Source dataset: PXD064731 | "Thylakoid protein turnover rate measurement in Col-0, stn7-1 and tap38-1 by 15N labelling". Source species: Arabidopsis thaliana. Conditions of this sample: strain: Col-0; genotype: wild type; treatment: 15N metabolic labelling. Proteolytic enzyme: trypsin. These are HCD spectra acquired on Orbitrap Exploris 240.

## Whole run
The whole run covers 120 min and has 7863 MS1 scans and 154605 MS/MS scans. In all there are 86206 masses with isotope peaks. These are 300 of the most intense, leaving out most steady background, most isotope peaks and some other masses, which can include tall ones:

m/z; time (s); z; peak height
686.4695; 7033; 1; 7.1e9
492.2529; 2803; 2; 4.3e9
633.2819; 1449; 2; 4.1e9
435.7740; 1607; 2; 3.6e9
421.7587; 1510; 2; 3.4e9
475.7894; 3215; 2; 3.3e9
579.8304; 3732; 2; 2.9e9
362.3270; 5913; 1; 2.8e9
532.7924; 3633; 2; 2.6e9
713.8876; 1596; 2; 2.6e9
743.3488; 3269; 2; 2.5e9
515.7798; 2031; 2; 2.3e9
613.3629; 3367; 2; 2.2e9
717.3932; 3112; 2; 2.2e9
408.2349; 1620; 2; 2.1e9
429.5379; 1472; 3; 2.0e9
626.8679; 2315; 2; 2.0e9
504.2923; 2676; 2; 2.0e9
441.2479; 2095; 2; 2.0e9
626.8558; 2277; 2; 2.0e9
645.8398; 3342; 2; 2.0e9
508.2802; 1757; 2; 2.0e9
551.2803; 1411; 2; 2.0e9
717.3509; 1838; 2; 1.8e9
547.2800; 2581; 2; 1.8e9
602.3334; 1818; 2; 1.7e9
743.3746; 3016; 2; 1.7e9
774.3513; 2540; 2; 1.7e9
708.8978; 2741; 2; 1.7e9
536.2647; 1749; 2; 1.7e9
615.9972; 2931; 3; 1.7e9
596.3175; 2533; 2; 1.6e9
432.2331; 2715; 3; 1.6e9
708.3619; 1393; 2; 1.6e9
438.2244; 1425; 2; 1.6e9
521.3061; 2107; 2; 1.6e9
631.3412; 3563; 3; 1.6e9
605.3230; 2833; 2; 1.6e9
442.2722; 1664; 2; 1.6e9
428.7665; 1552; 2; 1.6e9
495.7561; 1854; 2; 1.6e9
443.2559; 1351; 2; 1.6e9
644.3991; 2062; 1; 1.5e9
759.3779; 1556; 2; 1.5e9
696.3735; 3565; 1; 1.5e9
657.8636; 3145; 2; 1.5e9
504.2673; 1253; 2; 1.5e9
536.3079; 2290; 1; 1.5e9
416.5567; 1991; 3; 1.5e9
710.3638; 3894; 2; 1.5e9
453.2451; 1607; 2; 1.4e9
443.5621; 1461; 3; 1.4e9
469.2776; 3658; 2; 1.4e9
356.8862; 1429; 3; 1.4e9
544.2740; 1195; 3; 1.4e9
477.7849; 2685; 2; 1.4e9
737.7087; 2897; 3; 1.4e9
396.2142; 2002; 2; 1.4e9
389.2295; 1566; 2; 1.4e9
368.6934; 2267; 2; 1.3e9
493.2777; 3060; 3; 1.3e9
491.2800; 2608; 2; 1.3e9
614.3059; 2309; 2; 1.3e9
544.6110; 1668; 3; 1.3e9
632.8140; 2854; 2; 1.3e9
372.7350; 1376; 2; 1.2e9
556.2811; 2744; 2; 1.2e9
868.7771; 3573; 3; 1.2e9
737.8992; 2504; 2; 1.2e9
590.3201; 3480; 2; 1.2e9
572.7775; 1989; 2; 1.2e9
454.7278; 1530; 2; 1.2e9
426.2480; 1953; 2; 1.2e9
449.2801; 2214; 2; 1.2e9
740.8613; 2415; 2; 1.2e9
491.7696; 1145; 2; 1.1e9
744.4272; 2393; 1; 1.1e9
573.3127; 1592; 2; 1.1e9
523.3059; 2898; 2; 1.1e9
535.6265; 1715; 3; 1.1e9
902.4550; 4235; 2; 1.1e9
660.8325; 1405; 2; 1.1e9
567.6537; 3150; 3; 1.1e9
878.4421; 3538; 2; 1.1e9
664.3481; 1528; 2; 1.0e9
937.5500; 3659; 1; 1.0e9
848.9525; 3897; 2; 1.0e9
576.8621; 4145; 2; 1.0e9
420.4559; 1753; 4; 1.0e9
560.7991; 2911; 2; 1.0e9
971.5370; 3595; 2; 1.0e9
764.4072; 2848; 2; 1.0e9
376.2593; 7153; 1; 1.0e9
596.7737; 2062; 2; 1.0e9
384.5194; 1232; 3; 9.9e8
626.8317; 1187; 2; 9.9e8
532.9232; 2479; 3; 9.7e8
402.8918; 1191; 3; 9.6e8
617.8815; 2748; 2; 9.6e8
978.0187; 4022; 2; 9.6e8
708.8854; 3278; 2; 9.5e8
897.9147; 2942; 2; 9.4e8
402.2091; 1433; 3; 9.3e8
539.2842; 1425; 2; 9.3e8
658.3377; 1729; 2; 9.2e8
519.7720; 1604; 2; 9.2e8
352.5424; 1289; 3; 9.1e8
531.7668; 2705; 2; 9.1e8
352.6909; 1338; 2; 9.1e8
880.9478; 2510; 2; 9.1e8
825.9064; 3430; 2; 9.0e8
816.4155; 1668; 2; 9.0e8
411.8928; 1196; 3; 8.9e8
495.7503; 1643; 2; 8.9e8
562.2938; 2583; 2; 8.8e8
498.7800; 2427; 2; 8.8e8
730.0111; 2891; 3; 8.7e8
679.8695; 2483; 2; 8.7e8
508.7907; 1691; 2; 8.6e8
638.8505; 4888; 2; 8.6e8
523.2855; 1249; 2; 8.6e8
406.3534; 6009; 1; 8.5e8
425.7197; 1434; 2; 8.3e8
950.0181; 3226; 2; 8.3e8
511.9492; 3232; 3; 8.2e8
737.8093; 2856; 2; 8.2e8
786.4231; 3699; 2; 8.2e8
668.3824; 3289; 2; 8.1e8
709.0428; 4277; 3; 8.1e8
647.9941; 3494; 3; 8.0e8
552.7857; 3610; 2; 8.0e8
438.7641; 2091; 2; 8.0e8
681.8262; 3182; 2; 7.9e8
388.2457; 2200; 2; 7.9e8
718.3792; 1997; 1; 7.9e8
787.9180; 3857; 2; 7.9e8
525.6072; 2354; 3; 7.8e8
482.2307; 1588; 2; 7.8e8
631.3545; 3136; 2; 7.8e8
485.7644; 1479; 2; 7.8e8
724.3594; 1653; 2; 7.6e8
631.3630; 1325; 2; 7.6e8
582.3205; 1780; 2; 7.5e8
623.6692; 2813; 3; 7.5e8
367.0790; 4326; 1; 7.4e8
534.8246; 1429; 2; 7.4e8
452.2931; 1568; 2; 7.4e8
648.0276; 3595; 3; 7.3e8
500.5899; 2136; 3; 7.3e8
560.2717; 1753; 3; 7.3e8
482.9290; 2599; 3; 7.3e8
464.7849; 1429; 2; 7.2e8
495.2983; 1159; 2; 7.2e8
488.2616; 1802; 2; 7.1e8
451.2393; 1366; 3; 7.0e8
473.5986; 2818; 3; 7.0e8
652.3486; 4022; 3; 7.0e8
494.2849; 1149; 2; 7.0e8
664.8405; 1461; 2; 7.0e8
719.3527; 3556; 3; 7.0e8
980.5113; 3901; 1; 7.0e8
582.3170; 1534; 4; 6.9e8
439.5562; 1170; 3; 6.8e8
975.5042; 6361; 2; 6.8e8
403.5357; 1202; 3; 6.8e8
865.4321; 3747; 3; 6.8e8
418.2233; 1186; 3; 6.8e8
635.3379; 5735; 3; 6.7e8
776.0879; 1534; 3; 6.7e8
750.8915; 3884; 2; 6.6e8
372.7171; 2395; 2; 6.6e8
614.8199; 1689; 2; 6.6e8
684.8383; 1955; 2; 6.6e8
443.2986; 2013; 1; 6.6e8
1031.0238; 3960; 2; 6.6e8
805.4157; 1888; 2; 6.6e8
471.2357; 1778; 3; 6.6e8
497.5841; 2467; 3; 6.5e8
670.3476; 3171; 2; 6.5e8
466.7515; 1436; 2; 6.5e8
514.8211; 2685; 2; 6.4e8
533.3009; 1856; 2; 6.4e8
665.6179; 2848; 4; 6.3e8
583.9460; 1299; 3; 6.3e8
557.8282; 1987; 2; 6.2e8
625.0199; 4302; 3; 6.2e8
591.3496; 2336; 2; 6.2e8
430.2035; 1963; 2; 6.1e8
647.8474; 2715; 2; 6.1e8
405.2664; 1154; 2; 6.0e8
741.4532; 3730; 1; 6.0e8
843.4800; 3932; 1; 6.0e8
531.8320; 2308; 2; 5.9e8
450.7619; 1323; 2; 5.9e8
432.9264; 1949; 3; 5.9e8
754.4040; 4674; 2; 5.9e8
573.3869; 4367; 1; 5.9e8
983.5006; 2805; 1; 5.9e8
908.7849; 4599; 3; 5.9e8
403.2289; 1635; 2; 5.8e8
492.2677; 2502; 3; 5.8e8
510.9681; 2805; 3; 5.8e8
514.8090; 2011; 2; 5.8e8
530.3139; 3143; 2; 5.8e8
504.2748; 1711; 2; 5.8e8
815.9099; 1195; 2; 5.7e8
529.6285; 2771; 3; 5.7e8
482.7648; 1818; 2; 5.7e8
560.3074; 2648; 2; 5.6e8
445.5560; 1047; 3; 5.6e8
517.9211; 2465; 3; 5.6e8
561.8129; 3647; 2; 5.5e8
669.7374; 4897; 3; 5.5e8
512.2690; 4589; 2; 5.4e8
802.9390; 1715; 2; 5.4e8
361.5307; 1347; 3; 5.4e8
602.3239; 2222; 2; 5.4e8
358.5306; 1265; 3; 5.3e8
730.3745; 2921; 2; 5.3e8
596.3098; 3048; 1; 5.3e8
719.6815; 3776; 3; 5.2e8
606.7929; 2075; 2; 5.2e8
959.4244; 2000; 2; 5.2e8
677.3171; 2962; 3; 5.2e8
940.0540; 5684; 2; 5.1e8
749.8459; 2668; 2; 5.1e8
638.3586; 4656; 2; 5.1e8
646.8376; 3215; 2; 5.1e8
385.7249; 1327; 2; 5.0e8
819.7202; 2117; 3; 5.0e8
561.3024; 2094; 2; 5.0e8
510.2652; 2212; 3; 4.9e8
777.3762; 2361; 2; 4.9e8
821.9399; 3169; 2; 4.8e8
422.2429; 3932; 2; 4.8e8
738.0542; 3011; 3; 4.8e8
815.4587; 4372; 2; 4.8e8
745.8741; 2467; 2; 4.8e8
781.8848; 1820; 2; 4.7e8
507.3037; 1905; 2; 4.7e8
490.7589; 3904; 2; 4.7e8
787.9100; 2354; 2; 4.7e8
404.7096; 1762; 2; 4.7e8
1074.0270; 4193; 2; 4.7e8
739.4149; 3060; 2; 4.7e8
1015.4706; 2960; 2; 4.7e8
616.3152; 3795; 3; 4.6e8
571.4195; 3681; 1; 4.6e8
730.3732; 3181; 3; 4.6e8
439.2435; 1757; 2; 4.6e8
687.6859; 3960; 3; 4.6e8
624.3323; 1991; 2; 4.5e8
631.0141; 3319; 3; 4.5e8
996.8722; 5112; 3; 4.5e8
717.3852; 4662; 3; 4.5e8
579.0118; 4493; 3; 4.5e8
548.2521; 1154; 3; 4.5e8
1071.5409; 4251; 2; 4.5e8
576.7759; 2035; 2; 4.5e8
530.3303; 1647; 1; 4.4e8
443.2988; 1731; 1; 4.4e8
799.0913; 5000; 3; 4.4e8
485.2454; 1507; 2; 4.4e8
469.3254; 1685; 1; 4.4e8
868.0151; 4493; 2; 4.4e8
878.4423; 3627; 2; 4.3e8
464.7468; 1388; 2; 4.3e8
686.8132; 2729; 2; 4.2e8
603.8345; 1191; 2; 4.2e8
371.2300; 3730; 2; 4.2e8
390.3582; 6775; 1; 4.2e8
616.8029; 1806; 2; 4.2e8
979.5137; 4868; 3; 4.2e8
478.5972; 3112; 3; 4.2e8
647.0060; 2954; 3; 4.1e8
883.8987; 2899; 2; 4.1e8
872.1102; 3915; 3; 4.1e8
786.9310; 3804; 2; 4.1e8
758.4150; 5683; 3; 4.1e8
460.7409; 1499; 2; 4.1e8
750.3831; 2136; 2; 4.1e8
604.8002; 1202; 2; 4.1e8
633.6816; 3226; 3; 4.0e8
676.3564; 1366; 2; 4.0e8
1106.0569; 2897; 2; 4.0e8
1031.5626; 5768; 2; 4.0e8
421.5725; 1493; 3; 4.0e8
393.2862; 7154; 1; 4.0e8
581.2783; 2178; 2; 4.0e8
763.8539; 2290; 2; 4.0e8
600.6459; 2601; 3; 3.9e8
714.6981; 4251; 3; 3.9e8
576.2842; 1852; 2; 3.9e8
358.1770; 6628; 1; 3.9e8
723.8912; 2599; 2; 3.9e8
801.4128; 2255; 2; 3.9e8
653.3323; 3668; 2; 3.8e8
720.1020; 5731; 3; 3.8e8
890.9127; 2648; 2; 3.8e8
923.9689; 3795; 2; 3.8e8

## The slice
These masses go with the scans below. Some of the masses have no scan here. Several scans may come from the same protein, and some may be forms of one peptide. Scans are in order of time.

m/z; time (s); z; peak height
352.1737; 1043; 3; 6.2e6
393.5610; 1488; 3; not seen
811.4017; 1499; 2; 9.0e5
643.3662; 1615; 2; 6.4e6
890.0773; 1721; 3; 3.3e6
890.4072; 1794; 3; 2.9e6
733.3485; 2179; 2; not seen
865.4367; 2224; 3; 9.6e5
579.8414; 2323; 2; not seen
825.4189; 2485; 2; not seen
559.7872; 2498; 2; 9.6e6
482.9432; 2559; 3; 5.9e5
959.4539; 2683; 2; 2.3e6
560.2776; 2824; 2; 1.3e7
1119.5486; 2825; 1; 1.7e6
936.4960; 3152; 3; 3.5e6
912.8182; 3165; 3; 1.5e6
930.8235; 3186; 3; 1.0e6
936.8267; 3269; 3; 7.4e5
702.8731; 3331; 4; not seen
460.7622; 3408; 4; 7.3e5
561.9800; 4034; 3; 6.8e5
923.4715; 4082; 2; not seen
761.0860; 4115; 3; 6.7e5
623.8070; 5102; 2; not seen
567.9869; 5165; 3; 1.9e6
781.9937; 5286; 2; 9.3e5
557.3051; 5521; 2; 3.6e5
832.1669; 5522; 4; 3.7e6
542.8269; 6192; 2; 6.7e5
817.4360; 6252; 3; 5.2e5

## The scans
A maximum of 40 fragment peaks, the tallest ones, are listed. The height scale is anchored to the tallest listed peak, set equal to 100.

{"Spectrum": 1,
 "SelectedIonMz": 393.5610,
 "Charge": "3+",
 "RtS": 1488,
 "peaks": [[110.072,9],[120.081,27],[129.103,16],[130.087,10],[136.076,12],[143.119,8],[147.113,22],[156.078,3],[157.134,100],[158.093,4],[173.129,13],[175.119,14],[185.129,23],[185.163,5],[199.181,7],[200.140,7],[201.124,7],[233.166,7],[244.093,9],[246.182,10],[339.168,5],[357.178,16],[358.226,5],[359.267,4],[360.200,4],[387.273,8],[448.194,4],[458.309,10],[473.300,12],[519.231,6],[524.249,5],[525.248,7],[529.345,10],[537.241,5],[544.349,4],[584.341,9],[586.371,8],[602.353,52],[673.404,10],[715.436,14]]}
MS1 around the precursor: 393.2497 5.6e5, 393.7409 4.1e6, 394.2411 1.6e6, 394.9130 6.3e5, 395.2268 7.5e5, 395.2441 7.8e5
Putative peptide: EQHAAIAALVR
How sure: 90%
Not ruled out: none
Interpreted peaks: 110.072 [imm H] | 158.093 [y1-17] | 175.119 [y1] | 387.273 [y3] | 448.194 [b4-18] | 458.309 [y4] | 519.231 [b5-18] | 529.345 [y5] | 537.241 [b5]

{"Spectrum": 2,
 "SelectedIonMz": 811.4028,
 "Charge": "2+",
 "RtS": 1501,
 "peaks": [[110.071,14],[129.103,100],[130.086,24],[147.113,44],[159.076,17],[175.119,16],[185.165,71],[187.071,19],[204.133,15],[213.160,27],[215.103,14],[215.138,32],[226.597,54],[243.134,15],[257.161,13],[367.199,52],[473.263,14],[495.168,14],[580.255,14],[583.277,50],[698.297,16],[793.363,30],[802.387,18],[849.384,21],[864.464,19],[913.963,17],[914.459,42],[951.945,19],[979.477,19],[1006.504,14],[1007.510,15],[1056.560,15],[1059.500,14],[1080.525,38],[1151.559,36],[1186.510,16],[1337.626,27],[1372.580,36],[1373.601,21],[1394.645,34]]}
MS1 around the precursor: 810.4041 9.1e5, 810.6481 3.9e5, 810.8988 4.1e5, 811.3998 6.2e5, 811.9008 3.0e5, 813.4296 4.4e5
Putative peptide: GAVGGEATDSSTETVIK
How sure: 90%
Not ruled out: none
Interpreted peaks: 130.086 [y1-17] | 147.113 [y1] | 802.387 [p-18(2+)] | 864.464 [y8] | 979.477 [y9] | 1080.525 [y10] | 1151.559 [y11] | 1337.626 [y13] | 1394.645 [y14]

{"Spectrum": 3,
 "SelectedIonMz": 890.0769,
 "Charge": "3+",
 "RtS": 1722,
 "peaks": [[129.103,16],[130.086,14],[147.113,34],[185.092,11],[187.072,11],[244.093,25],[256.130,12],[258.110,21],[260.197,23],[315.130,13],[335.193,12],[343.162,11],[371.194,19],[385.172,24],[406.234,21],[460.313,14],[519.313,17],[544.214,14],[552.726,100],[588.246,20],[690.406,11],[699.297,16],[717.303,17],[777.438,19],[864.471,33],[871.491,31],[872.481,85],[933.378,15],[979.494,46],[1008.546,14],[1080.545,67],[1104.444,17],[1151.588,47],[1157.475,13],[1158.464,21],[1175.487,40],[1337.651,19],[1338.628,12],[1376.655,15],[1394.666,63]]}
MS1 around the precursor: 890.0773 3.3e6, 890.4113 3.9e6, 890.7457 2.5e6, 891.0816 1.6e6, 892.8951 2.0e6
Against scan 2, this peptide measures about 1046.42 Da heavier. Recurring here: that scan's y1, y8, y9, y10, y13 and y14.
Putative peptide: SPAESSSASENGAVGGEATDSSTETVIK
How sure: 99%
Not ruled out: none
Interpreted peaks: 129.103 [y1-18] | 130.086 [y1-17] | 147.113 [y1] | 185.092 [b2] | 187.072 [internal GE] | 244.093 [internal EN] | 256.130 [b3] | 258.110 [internal GEA] | 260.197 [y2] | 315.130 [internal GGEA] | 343.162 [internal VGGE] | 385.172 [b4] | 460.313 [y4] | 690.406 [y6] | 699.297 [b8-18] | 717.303 [b8] | 777.438 [y7] | 864.471 [y8] | 933.378 [b10] | 979.494 [y9] | 1080.545 [y10] | 1104.444 [b12] | 1151.588 [y11] | 1157.475 [b13-18] | 1158.464 [b13-17] | 1175.487 [b13] | 1337.651 [y13] | 1376.655 [y14-18] | 1394.666 [y14]

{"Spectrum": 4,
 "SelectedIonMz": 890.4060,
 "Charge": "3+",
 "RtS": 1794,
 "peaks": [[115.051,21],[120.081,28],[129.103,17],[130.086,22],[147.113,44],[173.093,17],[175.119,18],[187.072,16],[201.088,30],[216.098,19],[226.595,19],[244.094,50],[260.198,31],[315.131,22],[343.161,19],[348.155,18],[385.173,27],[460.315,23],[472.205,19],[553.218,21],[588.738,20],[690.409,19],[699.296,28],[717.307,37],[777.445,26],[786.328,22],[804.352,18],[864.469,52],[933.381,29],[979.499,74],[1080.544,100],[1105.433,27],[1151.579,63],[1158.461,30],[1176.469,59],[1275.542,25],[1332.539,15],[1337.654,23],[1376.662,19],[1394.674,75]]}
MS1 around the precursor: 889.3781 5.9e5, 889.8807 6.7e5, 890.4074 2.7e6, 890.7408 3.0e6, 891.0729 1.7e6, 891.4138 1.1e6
Against scan 3, the neutral mass is about 0.99 Da heavier. The peaks in common include that scan's y6, y7, y8, y9, y10, y11, y13 and y14. Moved by the same mass: scan 3's b12 to 1105.433, b13 to 1176.469.
Putative peptide: SPAESSSASEN[+0.9840]GAVGGEATDSSTETVIK
How sure: 90%
Not ruled out: none
Interpreted peaks: 115.051 [internal GG] | 129.103 [y1-18] | 130.086 [y1-17] | 147.113 [y1] | 173.093 [internal AT] | 187.072 [internal GE] | 201.088 [internal AE] | 244.094 [internal N[+0.9840]GA] | 260.198 [y2] | 315.131 [internal GGEA] | 343.161 [internal N[+0.9840]GAV] | 385.173 [b4] | 460.315 [y4] | 472.205 [b5] | 690.409 [y6] | 699.296 [b8-18] | 717.307 [b8] | 777.445 [y7] | 786.328 [b9-18] | 864.469 [y8] | 933.381 [b10] | 979.499 [y9] | 1080.544 [y10] | 1105.433 [b12] | 1151.579 [y11] | 1158.461 [b13-18] | 1176.469 [b13] | 1275.542 [b14] | 1337.654 [y13] | 1376.662 [y14-18] | 1394.674 [y14]

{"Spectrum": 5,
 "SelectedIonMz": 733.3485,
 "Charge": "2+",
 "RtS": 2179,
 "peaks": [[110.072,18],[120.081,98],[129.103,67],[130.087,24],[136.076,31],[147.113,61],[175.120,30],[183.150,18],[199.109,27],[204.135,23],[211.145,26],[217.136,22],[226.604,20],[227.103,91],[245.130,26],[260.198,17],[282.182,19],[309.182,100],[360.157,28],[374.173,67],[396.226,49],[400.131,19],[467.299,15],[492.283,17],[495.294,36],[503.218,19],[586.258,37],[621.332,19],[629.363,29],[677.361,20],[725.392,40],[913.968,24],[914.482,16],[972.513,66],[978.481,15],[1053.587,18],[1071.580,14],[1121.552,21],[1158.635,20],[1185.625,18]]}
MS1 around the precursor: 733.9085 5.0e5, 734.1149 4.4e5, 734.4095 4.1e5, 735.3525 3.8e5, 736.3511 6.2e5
Putative peptide: EGSASNDAIETMIK
How sure: 90%
Not ruled out: none
Interpreted peaks: 129.103 [y1-18] | 130.087 [y1-17] | 147.113 [y1] | 260.198 [y2] | 492.283 [y4] | 621.332 [y5] | 1121.552 [y10]

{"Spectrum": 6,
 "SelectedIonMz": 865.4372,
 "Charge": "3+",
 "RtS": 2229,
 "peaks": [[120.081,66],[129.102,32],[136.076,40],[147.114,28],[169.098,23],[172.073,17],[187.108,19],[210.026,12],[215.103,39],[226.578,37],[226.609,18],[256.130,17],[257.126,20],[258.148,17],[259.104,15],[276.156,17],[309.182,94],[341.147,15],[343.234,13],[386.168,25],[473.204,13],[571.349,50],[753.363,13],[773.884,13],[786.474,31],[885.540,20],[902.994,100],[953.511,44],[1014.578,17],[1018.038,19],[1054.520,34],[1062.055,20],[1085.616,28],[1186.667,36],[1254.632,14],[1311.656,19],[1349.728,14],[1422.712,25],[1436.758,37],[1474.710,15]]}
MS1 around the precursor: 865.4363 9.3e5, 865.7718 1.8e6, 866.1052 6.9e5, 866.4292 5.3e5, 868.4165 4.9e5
Putative peptide: VDGNSSETPASLSYTAEVSKPVVEK
How sure: 99%
Not ruled out: none
Interpreted peaks: 129.102 [y1-18] | 136.076 [imm Y] | 147.114 [y1] | 169.098 [internal PA] | 172.073 [internal GN] | 187.108 [a2] | 215.103 [b2] | 256.130 [internal PAS] | 258.148 [y2-18] | 259.104 [internal GNS] | 276.156 [y2] | 386.168 [b4] | 473.204 [b5] | 571.349 [y5] | 786.474 [y7] | 885.540 [y8] | 902.994 [y17(2+)] | 953.511 [y18(2+)] | 1014.578 [y9] | 1018.038 [y19(2+)] | 1085.616 [y10] | 1186.667 [y11] | 1349.728 [y12] | 1436.758 [y13]

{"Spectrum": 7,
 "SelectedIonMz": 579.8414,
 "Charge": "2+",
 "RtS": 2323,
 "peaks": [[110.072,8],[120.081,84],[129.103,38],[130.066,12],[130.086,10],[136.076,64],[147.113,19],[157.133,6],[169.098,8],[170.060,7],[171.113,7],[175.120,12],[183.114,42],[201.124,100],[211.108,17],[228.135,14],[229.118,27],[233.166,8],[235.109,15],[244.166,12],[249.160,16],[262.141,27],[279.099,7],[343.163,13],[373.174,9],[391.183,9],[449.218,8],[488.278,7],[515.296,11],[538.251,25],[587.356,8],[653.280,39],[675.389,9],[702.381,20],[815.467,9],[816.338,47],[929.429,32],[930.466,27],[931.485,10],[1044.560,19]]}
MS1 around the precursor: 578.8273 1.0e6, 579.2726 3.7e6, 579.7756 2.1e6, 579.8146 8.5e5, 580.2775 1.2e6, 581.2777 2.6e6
Putative peptide: IGGAAIIIC[+57.0215]AAK isolated at M+1
How sure: 75%
Not ruled out: none
Interpreted peaks: 129.103 [y1-18] | 130.086 [y1-17] | 147.113 [y1] | 171.113 [b2] | 201.124 [y2-17] | 228.135 [b3] | 449.218 [y4] | 675.389 [y6]

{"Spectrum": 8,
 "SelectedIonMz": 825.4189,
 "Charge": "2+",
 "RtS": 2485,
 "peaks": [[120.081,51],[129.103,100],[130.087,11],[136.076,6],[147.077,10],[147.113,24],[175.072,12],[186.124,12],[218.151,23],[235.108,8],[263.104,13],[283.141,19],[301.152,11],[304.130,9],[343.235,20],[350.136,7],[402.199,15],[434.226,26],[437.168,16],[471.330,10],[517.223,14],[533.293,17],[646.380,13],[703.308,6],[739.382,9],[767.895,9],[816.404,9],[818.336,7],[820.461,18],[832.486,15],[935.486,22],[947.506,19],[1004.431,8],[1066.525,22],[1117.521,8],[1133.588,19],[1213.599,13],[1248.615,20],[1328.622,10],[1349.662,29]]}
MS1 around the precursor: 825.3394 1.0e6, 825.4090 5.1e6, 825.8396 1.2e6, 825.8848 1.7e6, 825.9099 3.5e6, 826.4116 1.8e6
Putative peptide: DGKTDWDSVIVSEAK
How sure: 90%
Not ruled out: none
Interpreted peaks: 129.103 [y1-18] | 130.087 [y1-17] | 147.113 [y1] | 186.124 [internal GK] | 218.151 [y2] | 283.141 [b3-18] | 301.152 [b3] | 402.199 [b4] | 434.226 [y4] | 517.223 [b5] | 533.293 [y5] | 646.380 [y6] | 703.308 [b6] | 739.382 [y13(2+)] | 767.895 [y14(2+)] | 816.404 [p-18(2+)] | 818.336 [b7] | 832.486 [y8] | 947.506 [y9] | 1004.431 [b9] | 1117.521 [b10] | 1133.588 [y10] | 1248.615 [y11] | 1349.662 [y12]

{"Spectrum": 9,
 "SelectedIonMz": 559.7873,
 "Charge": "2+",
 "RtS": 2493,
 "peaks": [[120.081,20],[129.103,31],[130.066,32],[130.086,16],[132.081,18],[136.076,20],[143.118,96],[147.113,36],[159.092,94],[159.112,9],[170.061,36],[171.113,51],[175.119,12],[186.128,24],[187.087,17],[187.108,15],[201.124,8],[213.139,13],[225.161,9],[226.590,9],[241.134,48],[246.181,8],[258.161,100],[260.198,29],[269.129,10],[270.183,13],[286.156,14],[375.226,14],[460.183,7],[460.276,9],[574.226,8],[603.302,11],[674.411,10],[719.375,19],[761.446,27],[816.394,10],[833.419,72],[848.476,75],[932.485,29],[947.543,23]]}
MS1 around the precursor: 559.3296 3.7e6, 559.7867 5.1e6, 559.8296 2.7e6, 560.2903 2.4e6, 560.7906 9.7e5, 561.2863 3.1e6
Putative peptide: WVNGTWDLK
How sure: 99%
Not ruled out: none
Interpreted peaks: 129.103 [y1-18] | 130.086 [y1-17] | 147.113 [y1] | 159.092 [imm W] | 258.161 [a2] | 260.198 [y2] | 286.156 [b2] | 375.226 [y3] | 460.183 [internal GTWD] | 719.375 [y6] | 816.394 [y7-17] | 833.419 [y7] | 932.485 [y8]
Probably co-isolated: GLVSSTLDVVK/2 at m/z 559.33, with 171.113 [b2] | 246.181 [y2] | 270.183 [b3] | 460.276 [y4] | 674.411 [y6] | 761.446 [y7] | 848.476 [y8] | 947.543 [y9]

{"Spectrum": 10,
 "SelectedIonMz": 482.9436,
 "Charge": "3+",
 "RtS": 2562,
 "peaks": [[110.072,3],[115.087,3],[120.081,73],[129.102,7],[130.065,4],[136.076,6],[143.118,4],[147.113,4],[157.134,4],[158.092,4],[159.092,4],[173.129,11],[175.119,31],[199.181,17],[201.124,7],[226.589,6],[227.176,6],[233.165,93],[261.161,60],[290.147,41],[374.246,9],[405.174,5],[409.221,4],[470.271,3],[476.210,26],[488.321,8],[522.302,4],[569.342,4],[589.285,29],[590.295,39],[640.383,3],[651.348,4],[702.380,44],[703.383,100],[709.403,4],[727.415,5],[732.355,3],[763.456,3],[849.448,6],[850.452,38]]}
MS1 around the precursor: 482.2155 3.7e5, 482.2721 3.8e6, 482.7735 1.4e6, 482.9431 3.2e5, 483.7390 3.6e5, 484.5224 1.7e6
Putative peptide: LRAEVASMTSLLR
How sure: 99%
Not ruled out: none
Interpreted peaks: 158.092 [y1-17] | 175.119 [y1] | 470.271 [b4] | 488.321 [y4] | 569.342 [b5] | 640.383 [b6] | 703.383 [y6-17] | 709.403 [b7-18] | 727.415 [b7]

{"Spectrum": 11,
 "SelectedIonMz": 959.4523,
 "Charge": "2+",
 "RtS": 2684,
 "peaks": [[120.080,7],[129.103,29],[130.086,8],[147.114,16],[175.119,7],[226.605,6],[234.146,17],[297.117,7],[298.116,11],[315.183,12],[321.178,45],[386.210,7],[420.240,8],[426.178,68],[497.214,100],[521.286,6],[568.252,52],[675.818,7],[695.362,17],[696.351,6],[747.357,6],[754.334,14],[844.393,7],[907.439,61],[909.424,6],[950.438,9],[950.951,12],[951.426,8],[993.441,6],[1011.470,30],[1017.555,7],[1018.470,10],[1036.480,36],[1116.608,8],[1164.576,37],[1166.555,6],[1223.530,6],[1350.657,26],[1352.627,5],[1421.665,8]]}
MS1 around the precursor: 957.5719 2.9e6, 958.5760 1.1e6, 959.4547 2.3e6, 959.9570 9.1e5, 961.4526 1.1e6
Putative peptide: [-17.0265]-QWQAAWKEPDSSTVSSK
How sure: 99%
Not ruled out: none
Interpreted peaks: 129.103 [y1-18] | 130.086 [y1-17] | 147.114 [y1] | 234.146 [y2] | 298.116 [b2] | 315.183 [internal WK] | 321.178 [y3] | 420.240 [y4] | 426.178 [b3] | 497.214 [b4] | 521.286 [y5] | 568.252 [b5] | 695.362 [y7] | 754.334 [b6] | 907.439 [y9] | 950.438 [p-18(2+)] | 950.951 [p-17(2+)] | 1011.470 [b8] | 1018.470 [y10-18] | 1036.480 [y10] | 1164.576 [y11] | 1350.657 [y12]

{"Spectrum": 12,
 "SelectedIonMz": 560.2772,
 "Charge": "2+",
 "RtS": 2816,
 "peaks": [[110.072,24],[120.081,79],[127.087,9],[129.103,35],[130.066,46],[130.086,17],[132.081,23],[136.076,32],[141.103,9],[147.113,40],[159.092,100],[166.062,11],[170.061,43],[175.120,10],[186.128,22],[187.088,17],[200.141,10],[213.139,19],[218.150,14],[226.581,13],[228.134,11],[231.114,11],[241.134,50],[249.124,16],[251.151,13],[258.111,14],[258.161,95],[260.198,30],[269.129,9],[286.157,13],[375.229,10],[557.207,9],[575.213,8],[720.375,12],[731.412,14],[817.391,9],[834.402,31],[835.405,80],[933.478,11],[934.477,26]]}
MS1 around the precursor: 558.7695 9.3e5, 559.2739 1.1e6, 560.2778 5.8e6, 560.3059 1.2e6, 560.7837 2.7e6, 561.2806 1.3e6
Compared with scan 9, the neutral mass is about 0.98 Da heavier. The peaks in common include scan 9's b2, y1, y2 and y3. Moved by the same mass: scan 9's y7 to 834.402, y8 to 933.478.
Putative peptide: WVN[+0.9840]GTWDLK
How sure: 90%
Not ruled out: none
Interpreted peaks: 129.103 [y1-18] | 130.086 [y1-17] | 147.113 [y1] | 159.092 [imm W] | 258.161 [a2] | 260.198 [y2] | 286.157 [b2] | 375.229 [y3] | 834.402 [y7] | 933.478 [y8]

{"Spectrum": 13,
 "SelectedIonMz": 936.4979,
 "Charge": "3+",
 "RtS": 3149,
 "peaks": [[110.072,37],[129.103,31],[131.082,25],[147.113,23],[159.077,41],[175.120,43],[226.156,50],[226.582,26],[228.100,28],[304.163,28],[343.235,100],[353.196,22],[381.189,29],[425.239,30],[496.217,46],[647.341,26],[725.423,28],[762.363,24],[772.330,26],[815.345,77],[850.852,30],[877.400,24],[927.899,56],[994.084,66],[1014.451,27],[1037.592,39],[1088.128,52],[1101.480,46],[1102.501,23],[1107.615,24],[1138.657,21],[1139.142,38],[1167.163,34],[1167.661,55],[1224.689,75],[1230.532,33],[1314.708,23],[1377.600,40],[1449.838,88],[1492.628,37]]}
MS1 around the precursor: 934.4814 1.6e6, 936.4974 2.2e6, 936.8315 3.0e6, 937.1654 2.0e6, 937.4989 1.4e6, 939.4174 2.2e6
Putative peptide: ASSDNGTTSPVVEIPKPASVAVEEVPVK
How sure: 90%
Not ruled out: none
Interpreted peaks: 129.103 [y1-18] | 131.082 [a2] | 147.113 [y1] | 159.077 [b2] | 228.100 [b3-18] | 343.235 [y3] | 425.239 [internal PVVE] | 725.423 [y14(2+)] | 994.084 [y19(2+)] | 1037.592 [y20(2+)] | 1088.128 [y21(2+)] | 1138.657 [y22(2+)] | 1167.163 [y23(2+)] | 1167.661 [y23(2+) M+1] | 1224.689 [y12] | 1449.838 [y14]

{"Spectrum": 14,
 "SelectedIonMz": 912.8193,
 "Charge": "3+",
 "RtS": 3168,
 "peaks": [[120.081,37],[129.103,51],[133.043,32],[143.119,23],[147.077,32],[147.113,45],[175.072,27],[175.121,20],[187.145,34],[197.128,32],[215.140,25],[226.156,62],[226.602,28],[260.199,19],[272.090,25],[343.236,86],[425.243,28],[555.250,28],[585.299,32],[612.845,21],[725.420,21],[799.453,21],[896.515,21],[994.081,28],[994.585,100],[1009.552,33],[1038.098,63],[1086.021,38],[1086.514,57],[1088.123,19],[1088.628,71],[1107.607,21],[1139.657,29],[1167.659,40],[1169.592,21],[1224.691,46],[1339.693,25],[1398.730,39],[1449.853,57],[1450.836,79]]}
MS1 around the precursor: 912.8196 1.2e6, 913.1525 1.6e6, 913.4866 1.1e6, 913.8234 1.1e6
Compared with scan 13, this peptide measures about 71.04 Da lighter. Recurring here: scan 13's y1, y3, y12, y14, y14(2+), y19(2+) and y21(2+).
Putative peptide: SSDNGTTSPVVEIPKPASVAVEEVPVK
How sure: 90%
Not ruled out: none
Interpreted peaks: 129.103 [y1-18] | 147.077 [a2] | 147.113 [y1] | 175.072 [b2] | 272.090 [b3-18] | 343.236 [y3] | 425.243 [internal PVVE] | 612.845 [y12(2+)] | 725.420 [y14(2+)] | 799.453 [y7] | 994.081 [y19(2+)] | 1088.123 [y21(2+)] | 1224.691 [y12] | 1449.853 [y14]

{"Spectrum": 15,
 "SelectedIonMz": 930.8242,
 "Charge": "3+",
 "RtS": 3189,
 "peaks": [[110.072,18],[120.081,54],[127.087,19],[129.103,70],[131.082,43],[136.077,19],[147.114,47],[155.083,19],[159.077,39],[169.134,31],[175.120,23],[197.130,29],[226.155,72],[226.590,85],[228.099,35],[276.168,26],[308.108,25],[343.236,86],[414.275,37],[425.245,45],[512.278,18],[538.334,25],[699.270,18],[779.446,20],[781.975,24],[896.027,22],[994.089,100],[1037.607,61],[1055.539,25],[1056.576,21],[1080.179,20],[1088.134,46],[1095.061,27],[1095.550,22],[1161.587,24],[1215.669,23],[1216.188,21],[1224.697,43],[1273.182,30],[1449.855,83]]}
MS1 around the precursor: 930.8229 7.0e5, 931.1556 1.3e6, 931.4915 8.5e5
Putative peptide: ASSDN[-17.0265]GTTSPVVEIPKPASVAVEEVPVK
How sure: 40%
Not ruled out: none
Interpreted peaks: 129.103 [y1-18] | 131.082 [a2] | 147.114 [y1] | 159.077 [b2] | 169.134 [internal PV-28] | 197.130 [internal PV] | 228.099 [b3-18] | 343.236 [y3] | 425.245 [internal PVVE] | 699.270 [b8-18] | 781.975 [y15(2+)] | 896.027 [y17(2+)] | 994.089 [y19(2+)] | 1037.607 [y20(2+)] | 1088.134 [y21(2+)] | 1215.669 [y24(2+)] | 1224.697 [y12] | 1273.182 [y25(2+)] | 1449.855 [y14]

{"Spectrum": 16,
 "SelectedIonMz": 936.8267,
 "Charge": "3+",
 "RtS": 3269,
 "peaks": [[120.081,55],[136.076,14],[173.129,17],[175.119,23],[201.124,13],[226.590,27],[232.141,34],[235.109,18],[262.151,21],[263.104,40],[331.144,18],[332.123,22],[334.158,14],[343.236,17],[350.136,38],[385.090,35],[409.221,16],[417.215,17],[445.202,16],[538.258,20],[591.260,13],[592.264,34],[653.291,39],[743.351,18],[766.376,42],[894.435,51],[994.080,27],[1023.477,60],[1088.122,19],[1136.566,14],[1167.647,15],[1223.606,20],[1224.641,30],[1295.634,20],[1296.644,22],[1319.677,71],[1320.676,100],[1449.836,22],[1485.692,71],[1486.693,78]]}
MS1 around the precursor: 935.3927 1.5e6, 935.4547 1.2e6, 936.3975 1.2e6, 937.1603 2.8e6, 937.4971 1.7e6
Putative peptide: ASSDN[+0.9840]GTTSPVVEIPKPASVAVEEVPVK
How sure: 40%
Not ruled out: none
Interpreted peaks: 343.236 [y3] | 994.080 [y19(2+)] | 1088.122 [y21(2+)] | 1449.836 [y14]

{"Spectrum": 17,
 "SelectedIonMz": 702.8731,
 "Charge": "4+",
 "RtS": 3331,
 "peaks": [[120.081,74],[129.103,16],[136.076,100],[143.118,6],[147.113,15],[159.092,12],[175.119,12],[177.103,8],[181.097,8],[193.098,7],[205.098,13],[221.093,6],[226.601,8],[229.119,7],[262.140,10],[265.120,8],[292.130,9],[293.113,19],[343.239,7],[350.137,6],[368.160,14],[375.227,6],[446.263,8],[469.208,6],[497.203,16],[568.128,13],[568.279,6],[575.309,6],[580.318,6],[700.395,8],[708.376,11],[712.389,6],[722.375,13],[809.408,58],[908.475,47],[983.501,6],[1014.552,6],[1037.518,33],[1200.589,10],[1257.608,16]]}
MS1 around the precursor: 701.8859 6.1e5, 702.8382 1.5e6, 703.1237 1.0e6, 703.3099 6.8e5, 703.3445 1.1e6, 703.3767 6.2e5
Putative peptide: not identified

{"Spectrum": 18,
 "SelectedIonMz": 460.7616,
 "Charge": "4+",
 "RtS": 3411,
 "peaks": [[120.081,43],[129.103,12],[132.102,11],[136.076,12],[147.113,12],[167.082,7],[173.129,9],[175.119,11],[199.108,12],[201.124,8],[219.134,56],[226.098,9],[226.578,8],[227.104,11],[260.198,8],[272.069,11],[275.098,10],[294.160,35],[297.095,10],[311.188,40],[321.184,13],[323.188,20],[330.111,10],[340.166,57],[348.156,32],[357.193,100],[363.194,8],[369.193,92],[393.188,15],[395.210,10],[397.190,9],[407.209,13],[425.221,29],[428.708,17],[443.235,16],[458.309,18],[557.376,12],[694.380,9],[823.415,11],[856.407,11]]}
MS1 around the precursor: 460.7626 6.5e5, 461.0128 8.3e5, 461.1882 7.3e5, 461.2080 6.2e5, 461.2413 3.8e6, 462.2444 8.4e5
Putative peptide: RHESAFGAVSQLVAVLR
How sure: 90%
Not ruled out: none
Interpreted peaks: 120.081 [imm F] | 175.119 [y1] | 393.188 [b7(2+)] | 428.708 [b8(2+)] | 458.309 [y4] | 557.376 [y5] | 856.407 [b8]

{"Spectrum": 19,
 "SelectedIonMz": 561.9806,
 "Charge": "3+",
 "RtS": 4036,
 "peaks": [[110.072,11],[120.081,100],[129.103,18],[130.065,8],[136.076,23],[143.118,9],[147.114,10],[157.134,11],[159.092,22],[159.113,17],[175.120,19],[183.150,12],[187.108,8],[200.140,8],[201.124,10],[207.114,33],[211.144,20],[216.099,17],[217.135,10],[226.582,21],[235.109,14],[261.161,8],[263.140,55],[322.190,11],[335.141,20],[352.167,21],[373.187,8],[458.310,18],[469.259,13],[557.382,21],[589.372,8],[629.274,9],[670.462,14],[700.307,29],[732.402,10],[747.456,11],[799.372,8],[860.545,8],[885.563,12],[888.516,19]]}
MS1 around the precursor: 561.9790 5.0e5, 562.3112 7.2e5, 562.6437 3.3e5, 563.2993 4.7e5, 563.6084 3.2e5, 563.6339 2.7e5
Against scan 18, this peptide measures about 156.10 Da lighter. Recurring here: that scan's y1, y4 and y5. Moved by the same mass: that scan's b8 to 700.307 (b7 here).
Putative peptide: HESAFGAVSQLVAVLR
How sure: 90%
Not ruled out: none
Interpreted peaks: 110.072 [imm H] | 120.081 [imm F] | 175.120 [y1] | 458.310 [y4] | 557.382 [y5] | 629.274 [b6] | 670.462 [y6] | 700.307 [b7] | 799.372 [b8] | 885.563 [y8]

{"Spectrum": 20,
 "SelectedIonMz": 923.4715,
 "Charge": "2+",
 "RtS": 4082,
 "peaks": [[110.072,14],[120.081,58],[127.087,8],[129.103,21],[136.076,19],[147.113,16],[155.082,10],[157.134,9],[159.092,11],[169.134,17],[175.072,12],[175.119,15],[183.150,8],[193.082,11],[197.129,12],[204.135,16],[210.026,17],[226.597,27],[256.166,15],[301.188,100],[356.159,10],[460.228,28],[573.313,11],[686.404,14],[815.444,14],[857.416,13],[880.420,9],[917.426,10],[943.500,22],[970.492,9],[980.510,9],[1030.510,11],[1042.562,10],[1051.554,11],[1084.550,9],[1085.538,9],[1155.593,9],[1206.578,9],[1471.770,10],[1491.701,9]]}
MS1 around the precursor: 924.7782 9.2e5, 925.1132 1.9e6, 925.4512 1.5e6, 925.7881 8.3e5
Putative peptide: ALAVADVEMNAVDVLC[+57.0215]R
How sure: 90%
Not ruled out: none
Interpreted peaks: 157.134 [a2] | 175.119 [y1] | 256.166 [b3] | 1085.538 [b11] | 1206.578 [y10] | 1491.701 [y13]

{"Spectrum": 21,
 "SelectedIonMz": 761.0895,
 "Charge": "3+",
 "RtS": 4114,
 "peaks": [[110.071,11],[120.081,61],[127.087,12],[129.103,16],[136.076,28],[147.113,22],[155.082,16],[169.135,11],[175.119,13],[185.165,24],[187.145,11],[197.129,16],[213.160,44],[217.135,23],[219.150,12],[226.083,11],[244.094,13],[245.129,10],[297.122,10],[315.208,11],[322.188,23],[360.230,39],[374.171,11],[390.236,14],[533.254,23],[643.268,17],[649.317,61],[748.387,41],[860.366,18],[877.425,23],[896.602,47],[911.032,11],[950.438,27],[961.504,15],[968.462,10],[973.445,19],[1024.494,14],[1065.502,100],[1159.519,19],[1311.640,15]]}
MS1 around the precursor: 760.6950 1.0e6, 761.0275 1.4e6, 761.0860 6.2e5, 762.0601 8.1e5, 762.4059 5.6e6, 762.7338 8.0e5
Putative peptide: ENAFSAVGSHSQAVPVLVSLLR
How sure: 60%
Not ruled out: none
Interpreted peaks: 110.071 [imm H] | 120.081 [imm F] | 175.119 [y1] | 226.083 [b2-18] | 244.094 [b2] | 297.122 [b3-18] | 896.602 [y8]

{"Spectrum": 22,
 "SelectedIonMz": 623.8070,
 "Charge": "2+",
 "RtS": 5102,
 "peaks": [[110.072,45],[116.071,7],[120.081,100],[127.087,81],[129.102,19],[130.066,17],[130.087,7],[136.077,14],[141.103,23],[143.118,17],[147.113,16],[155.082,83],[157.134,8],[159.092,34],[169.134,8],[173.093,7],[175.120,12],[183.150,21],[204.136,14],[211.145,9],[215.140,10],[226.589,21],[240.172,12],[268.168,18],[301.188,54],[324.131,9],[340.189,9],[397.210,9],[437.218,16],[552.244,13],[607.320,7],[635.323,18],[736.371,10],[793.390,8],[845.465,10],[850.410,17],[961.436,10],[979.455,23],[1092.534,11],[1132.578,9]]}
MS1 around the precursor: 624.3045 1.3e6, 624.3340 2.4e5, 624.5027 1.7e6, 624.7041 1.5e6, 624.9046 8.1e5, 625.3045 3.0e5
Putative peptide: unknown

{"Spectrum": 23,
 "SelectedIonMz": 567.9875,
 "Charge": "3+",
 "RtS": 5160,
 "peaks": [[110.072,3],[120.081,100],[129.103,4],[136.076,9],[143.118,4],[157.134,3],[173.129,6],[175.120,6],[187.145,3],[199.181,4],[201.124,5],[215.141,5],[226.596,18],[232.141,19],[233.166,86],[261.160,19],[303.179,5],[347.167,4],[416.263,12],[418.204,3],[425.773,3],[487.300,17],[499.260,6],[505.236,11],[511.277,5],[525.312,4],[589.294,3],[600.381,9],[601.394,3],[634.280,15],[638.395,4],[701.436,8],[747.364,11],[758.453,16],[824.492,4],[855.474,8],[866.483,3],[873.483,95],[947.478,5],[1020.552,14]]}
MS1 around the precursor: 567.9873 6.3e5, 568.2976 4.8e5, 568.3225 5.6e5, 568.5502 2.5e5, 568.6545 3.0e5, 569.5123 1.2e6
Putative peptide: AGTVLTLVSLLESADGR
How sure: 90%
Not ruled out: none
Interpreted peaks: 175.120 [y1] | 232.141 [y2] | 347.167 [y3] | 418.204 [y4] | 505.236 [y5] | 634.280 [y6] | 747.364 [y7] | 824.492 [b9-18] | 947.478 [y9]

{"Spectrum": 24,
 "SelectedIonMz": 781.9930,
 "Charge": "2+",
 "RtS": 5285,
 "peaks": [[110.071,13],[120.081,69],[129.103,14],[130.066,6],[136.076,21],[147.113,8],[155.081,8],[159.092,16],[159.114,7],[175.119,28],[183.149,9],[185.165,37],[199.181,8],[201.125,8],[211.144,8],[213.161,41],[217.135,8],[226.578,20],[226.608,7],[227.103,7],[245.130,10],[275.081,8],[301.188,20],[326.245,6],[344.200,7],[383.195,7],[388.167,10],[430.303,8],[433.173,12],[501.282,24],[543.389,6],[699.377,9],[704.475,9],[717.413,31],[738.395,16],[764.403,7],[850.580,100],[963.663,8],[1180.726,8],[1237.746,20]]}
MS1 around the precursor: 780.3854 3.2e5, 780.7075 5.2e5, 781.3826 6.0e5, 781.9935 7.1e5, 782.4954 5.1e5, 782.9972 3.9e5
Putative peptide: VLLGGC[+57.0215]IPPLLGLLK
How sure: 99%
Not ruled out: none
Interpreted peaks: 129.103 [y1-18] | 147.113 [y1] | 185.165 [a2] | 213.161 [b2] | 275.081 [internal GGC[+57.0215]] | 326.245 [b3] | 388.167 [internal LGGC[+57.0215]] | 430.303 [y4] | 543.389 [y5] | 850.580 [y8] | 963.663 [y9] | 1180.726 [y11] | 1237.746 [y12]

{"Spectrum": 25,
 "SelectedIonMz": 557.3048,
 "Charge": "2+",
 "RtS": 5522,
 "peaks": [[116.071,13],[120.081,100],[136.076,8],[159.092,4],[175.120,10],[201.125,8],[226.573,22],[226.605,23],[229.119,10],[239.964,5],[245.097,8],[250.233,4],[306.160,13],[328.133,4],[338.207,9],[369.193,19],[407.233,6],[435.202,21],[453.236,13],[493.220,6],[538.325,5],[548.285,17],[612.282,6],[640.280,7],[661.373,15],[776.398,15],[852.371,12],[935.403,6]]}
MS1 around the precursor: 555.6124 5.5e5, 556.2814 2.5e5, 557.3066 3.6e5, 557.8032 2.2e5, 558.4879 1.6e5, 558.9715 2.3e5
Putative peptide: [-17.0265]-QLLDLIEMR
How sure: 99%
Not ruled out: none
Interpreted peaks: 175.120 [y1] | 306.160 [y2] | 338.207 [b3] | 435.202 [y3] | 453.236 [b4] | 548.285 [y4] | 661.373 [y5] | 776.398 [y6]

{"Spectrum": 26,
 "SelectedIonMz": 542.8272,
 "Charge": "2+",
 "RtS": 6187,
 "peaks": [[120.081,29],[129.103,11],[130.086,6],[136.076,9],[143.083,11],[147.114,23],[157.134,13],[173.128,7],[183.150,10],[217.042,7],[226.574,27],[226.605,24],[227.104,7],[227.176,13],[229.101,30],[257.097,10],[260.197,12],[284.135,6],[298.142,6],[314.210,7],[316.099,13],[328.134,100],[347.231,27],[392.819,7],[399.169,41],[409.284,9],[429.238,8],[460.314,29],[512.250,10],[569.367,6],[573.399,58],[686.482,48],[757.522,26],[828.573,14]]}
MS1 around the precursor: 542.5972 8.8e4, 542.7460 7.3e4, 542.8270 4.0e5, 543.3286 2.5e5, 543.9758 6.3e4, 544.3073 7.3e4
Putative peptide: C[+39.9949]LAAILLSIK
How sure: 75%
Not ruled out: none
Interpreted peaks: 129.103 [y1-18] | 130.086 [y1-17] | 143.083 [internal AA] | 147.114 [y1] | 227.176 [internal IL] | 229.101 [a2] | 257.097 [b2] | 260.197 [y2] | 314.210 [internal LLS] | 328.134 [b3] | 347.231 [y3] | 399.169 [b4] | 460.314 [y4] | 512.250 [b5] | 573.399 [y5] | 686.482 [y6] | 757.522 [y7]

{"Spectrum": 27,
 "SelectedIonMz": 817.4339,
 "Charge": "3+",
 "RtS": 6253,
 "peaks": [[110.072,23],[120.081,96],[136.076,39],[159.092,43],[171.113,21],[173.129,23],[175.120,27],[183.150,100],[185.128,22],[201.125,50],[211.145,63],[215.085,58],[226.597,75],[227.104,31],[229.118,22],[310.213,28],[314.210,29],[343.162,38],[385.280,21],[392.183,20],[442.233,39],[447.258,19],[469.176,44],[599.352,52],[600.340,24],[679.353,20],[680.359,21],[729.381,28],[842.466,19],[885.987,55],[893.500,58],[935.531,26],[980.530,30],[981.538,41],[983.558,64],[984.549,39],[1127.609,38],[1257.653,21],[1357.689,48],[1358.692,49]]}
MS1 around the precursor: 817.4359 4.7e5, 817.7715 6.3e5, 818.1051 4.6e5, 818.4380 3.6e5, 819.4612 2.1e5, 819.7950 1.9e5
Putative peptide: C[+39.9949]VEPLVSLLVTEFSPAQHSVVR
How sure: 35%
Not ruled out: none
Interpreted peaks: 110.072 [imm H] | 120.081 [imm F] | 175.120 [y1] | 215.085 [a2] | 310.213 [internal PLV] | 314.210 [internal SLL] | 447.258 [y8(2+)] | 469.176 [b4] | 679.353 [y12(2+)] | 893.500 [y8] | 980.530 [y9] | 1127.609 [y10] | 1357.689 [y12] | 1358.692 [y12 M+1]

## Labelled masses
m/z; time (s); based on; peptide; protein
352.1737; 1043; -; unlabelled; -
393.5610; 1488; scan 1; EQHAAIAALVR; CSI1
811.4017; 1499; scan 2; GAVGGEATDSSTETVIK; LIL3.2
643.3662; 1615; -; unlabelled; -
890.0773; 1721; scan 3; SPAESSSASENGAVGGEATDSSTETVIK; LIL3.2
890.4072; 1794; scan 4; SPAESSSASEN[+0.9840]GAVGGEATDSSTETVIK; LIL3.2
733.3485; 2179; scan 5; EGSASNDAIETMIK; CSI1
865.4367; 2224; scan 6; VDGNSSETPASLSYTAEVSKPVVEK; FAX1
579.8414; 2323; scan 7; IGGAAIIIC[+57.0215]AAK isolated at M+1 (uncertain); CSI1, if the peptide is right
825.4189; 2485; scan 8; DGKTDWDSVIVSEAK; LIL3.2
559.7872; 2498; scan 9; WVNGTWDLK; LIL3.2
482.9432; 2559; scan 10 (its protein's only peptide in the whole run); LRAEVASMTSLLR; RHIP1 (rests on one peptide)
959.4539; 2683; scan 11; [-17.0265]-QWQAAWKEPDSSTVSSK; LIL3.2
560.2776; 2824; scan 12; WVN[+0.9840]GTWDLK; LIL3.2
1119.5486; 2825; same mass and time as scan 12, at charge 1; WVN[+0.9840]GTWDLK; LIL3.2
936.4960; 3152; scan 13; ASSDNGTTSPVVEIPKPASVAVEEVPVK; LIL3.2
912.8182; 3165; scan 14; SSDNGTTSPVVEIPKPASVAVEEVPVK; LIL3.2
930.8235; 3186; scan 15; ASSDN[-17.0265]GTTSPVVEIPKPASVAVEEVPVK (only a guess); LIL3.2, if the peptide is right
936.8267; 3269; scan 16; ASSDN[+0.9840]GTTSPVVEIPKPASVAVEEVPVK (only a guess); LIL3.2, if the peptide is right
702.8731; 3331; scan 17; unlabelled; -
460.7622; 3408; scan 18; RHESAFGAVSQLVAVLR; CSI1
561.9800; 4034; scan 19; HESAFGAVSQLVAVLR; CSI1
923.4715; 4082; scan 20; ALAVADVEMNAVDVLC[+57.0215]R; CSI1
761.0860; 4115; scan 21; ENAFSAVGSHSQAVPVLVSLLR (uncertain); CSI1, if the peptide is right
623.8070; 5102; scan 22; unlabelled; -
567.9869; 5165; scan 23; AGTVLTLVSLLESADGR; CSI1
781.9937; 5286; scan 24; VLLGGC[+57.0215]IPPLLGLLK; CSI1
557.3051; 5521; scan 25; [-17.0265]-QLLDLIEMR; CSI1
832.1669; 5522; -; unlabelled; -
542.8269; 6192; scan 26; C[+39.9949]LAAILLSIK (uncertain); CSI1, if the peptide is right
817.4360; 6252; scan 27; C[+39.9949]VEPLVSLLVTEFSPAQHSVVR (only a guess); CSI1, if the peptide is right

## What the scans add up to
- Scans 1, 5, 18, 19, 20, 23, 24 and 25: 8 peptides of Protein CELLULOSE SYNTHASE INTERACTIVE 1 (CSI1, F4IIM1). These scans cover residues 86-94, 143-157, 650-663, 826-842, 1276-1292, 1339-1349 and 1358-1374 of its 2150 residues. Scans 7, 21, 26 and 27 may belong here too.
- Scans 2, 3, 4, 8, 9, 11, 12, 13 and 14: 7 peptides of Light-harvesting complex-like protein 3 isotype 2, chloroplastic (LIL3.2, Q6NKS4). These scans cover residues 43-98, 104-112, 117-131 and 241-257 of its 258 residues. Scans 15 and 16 may belong here too.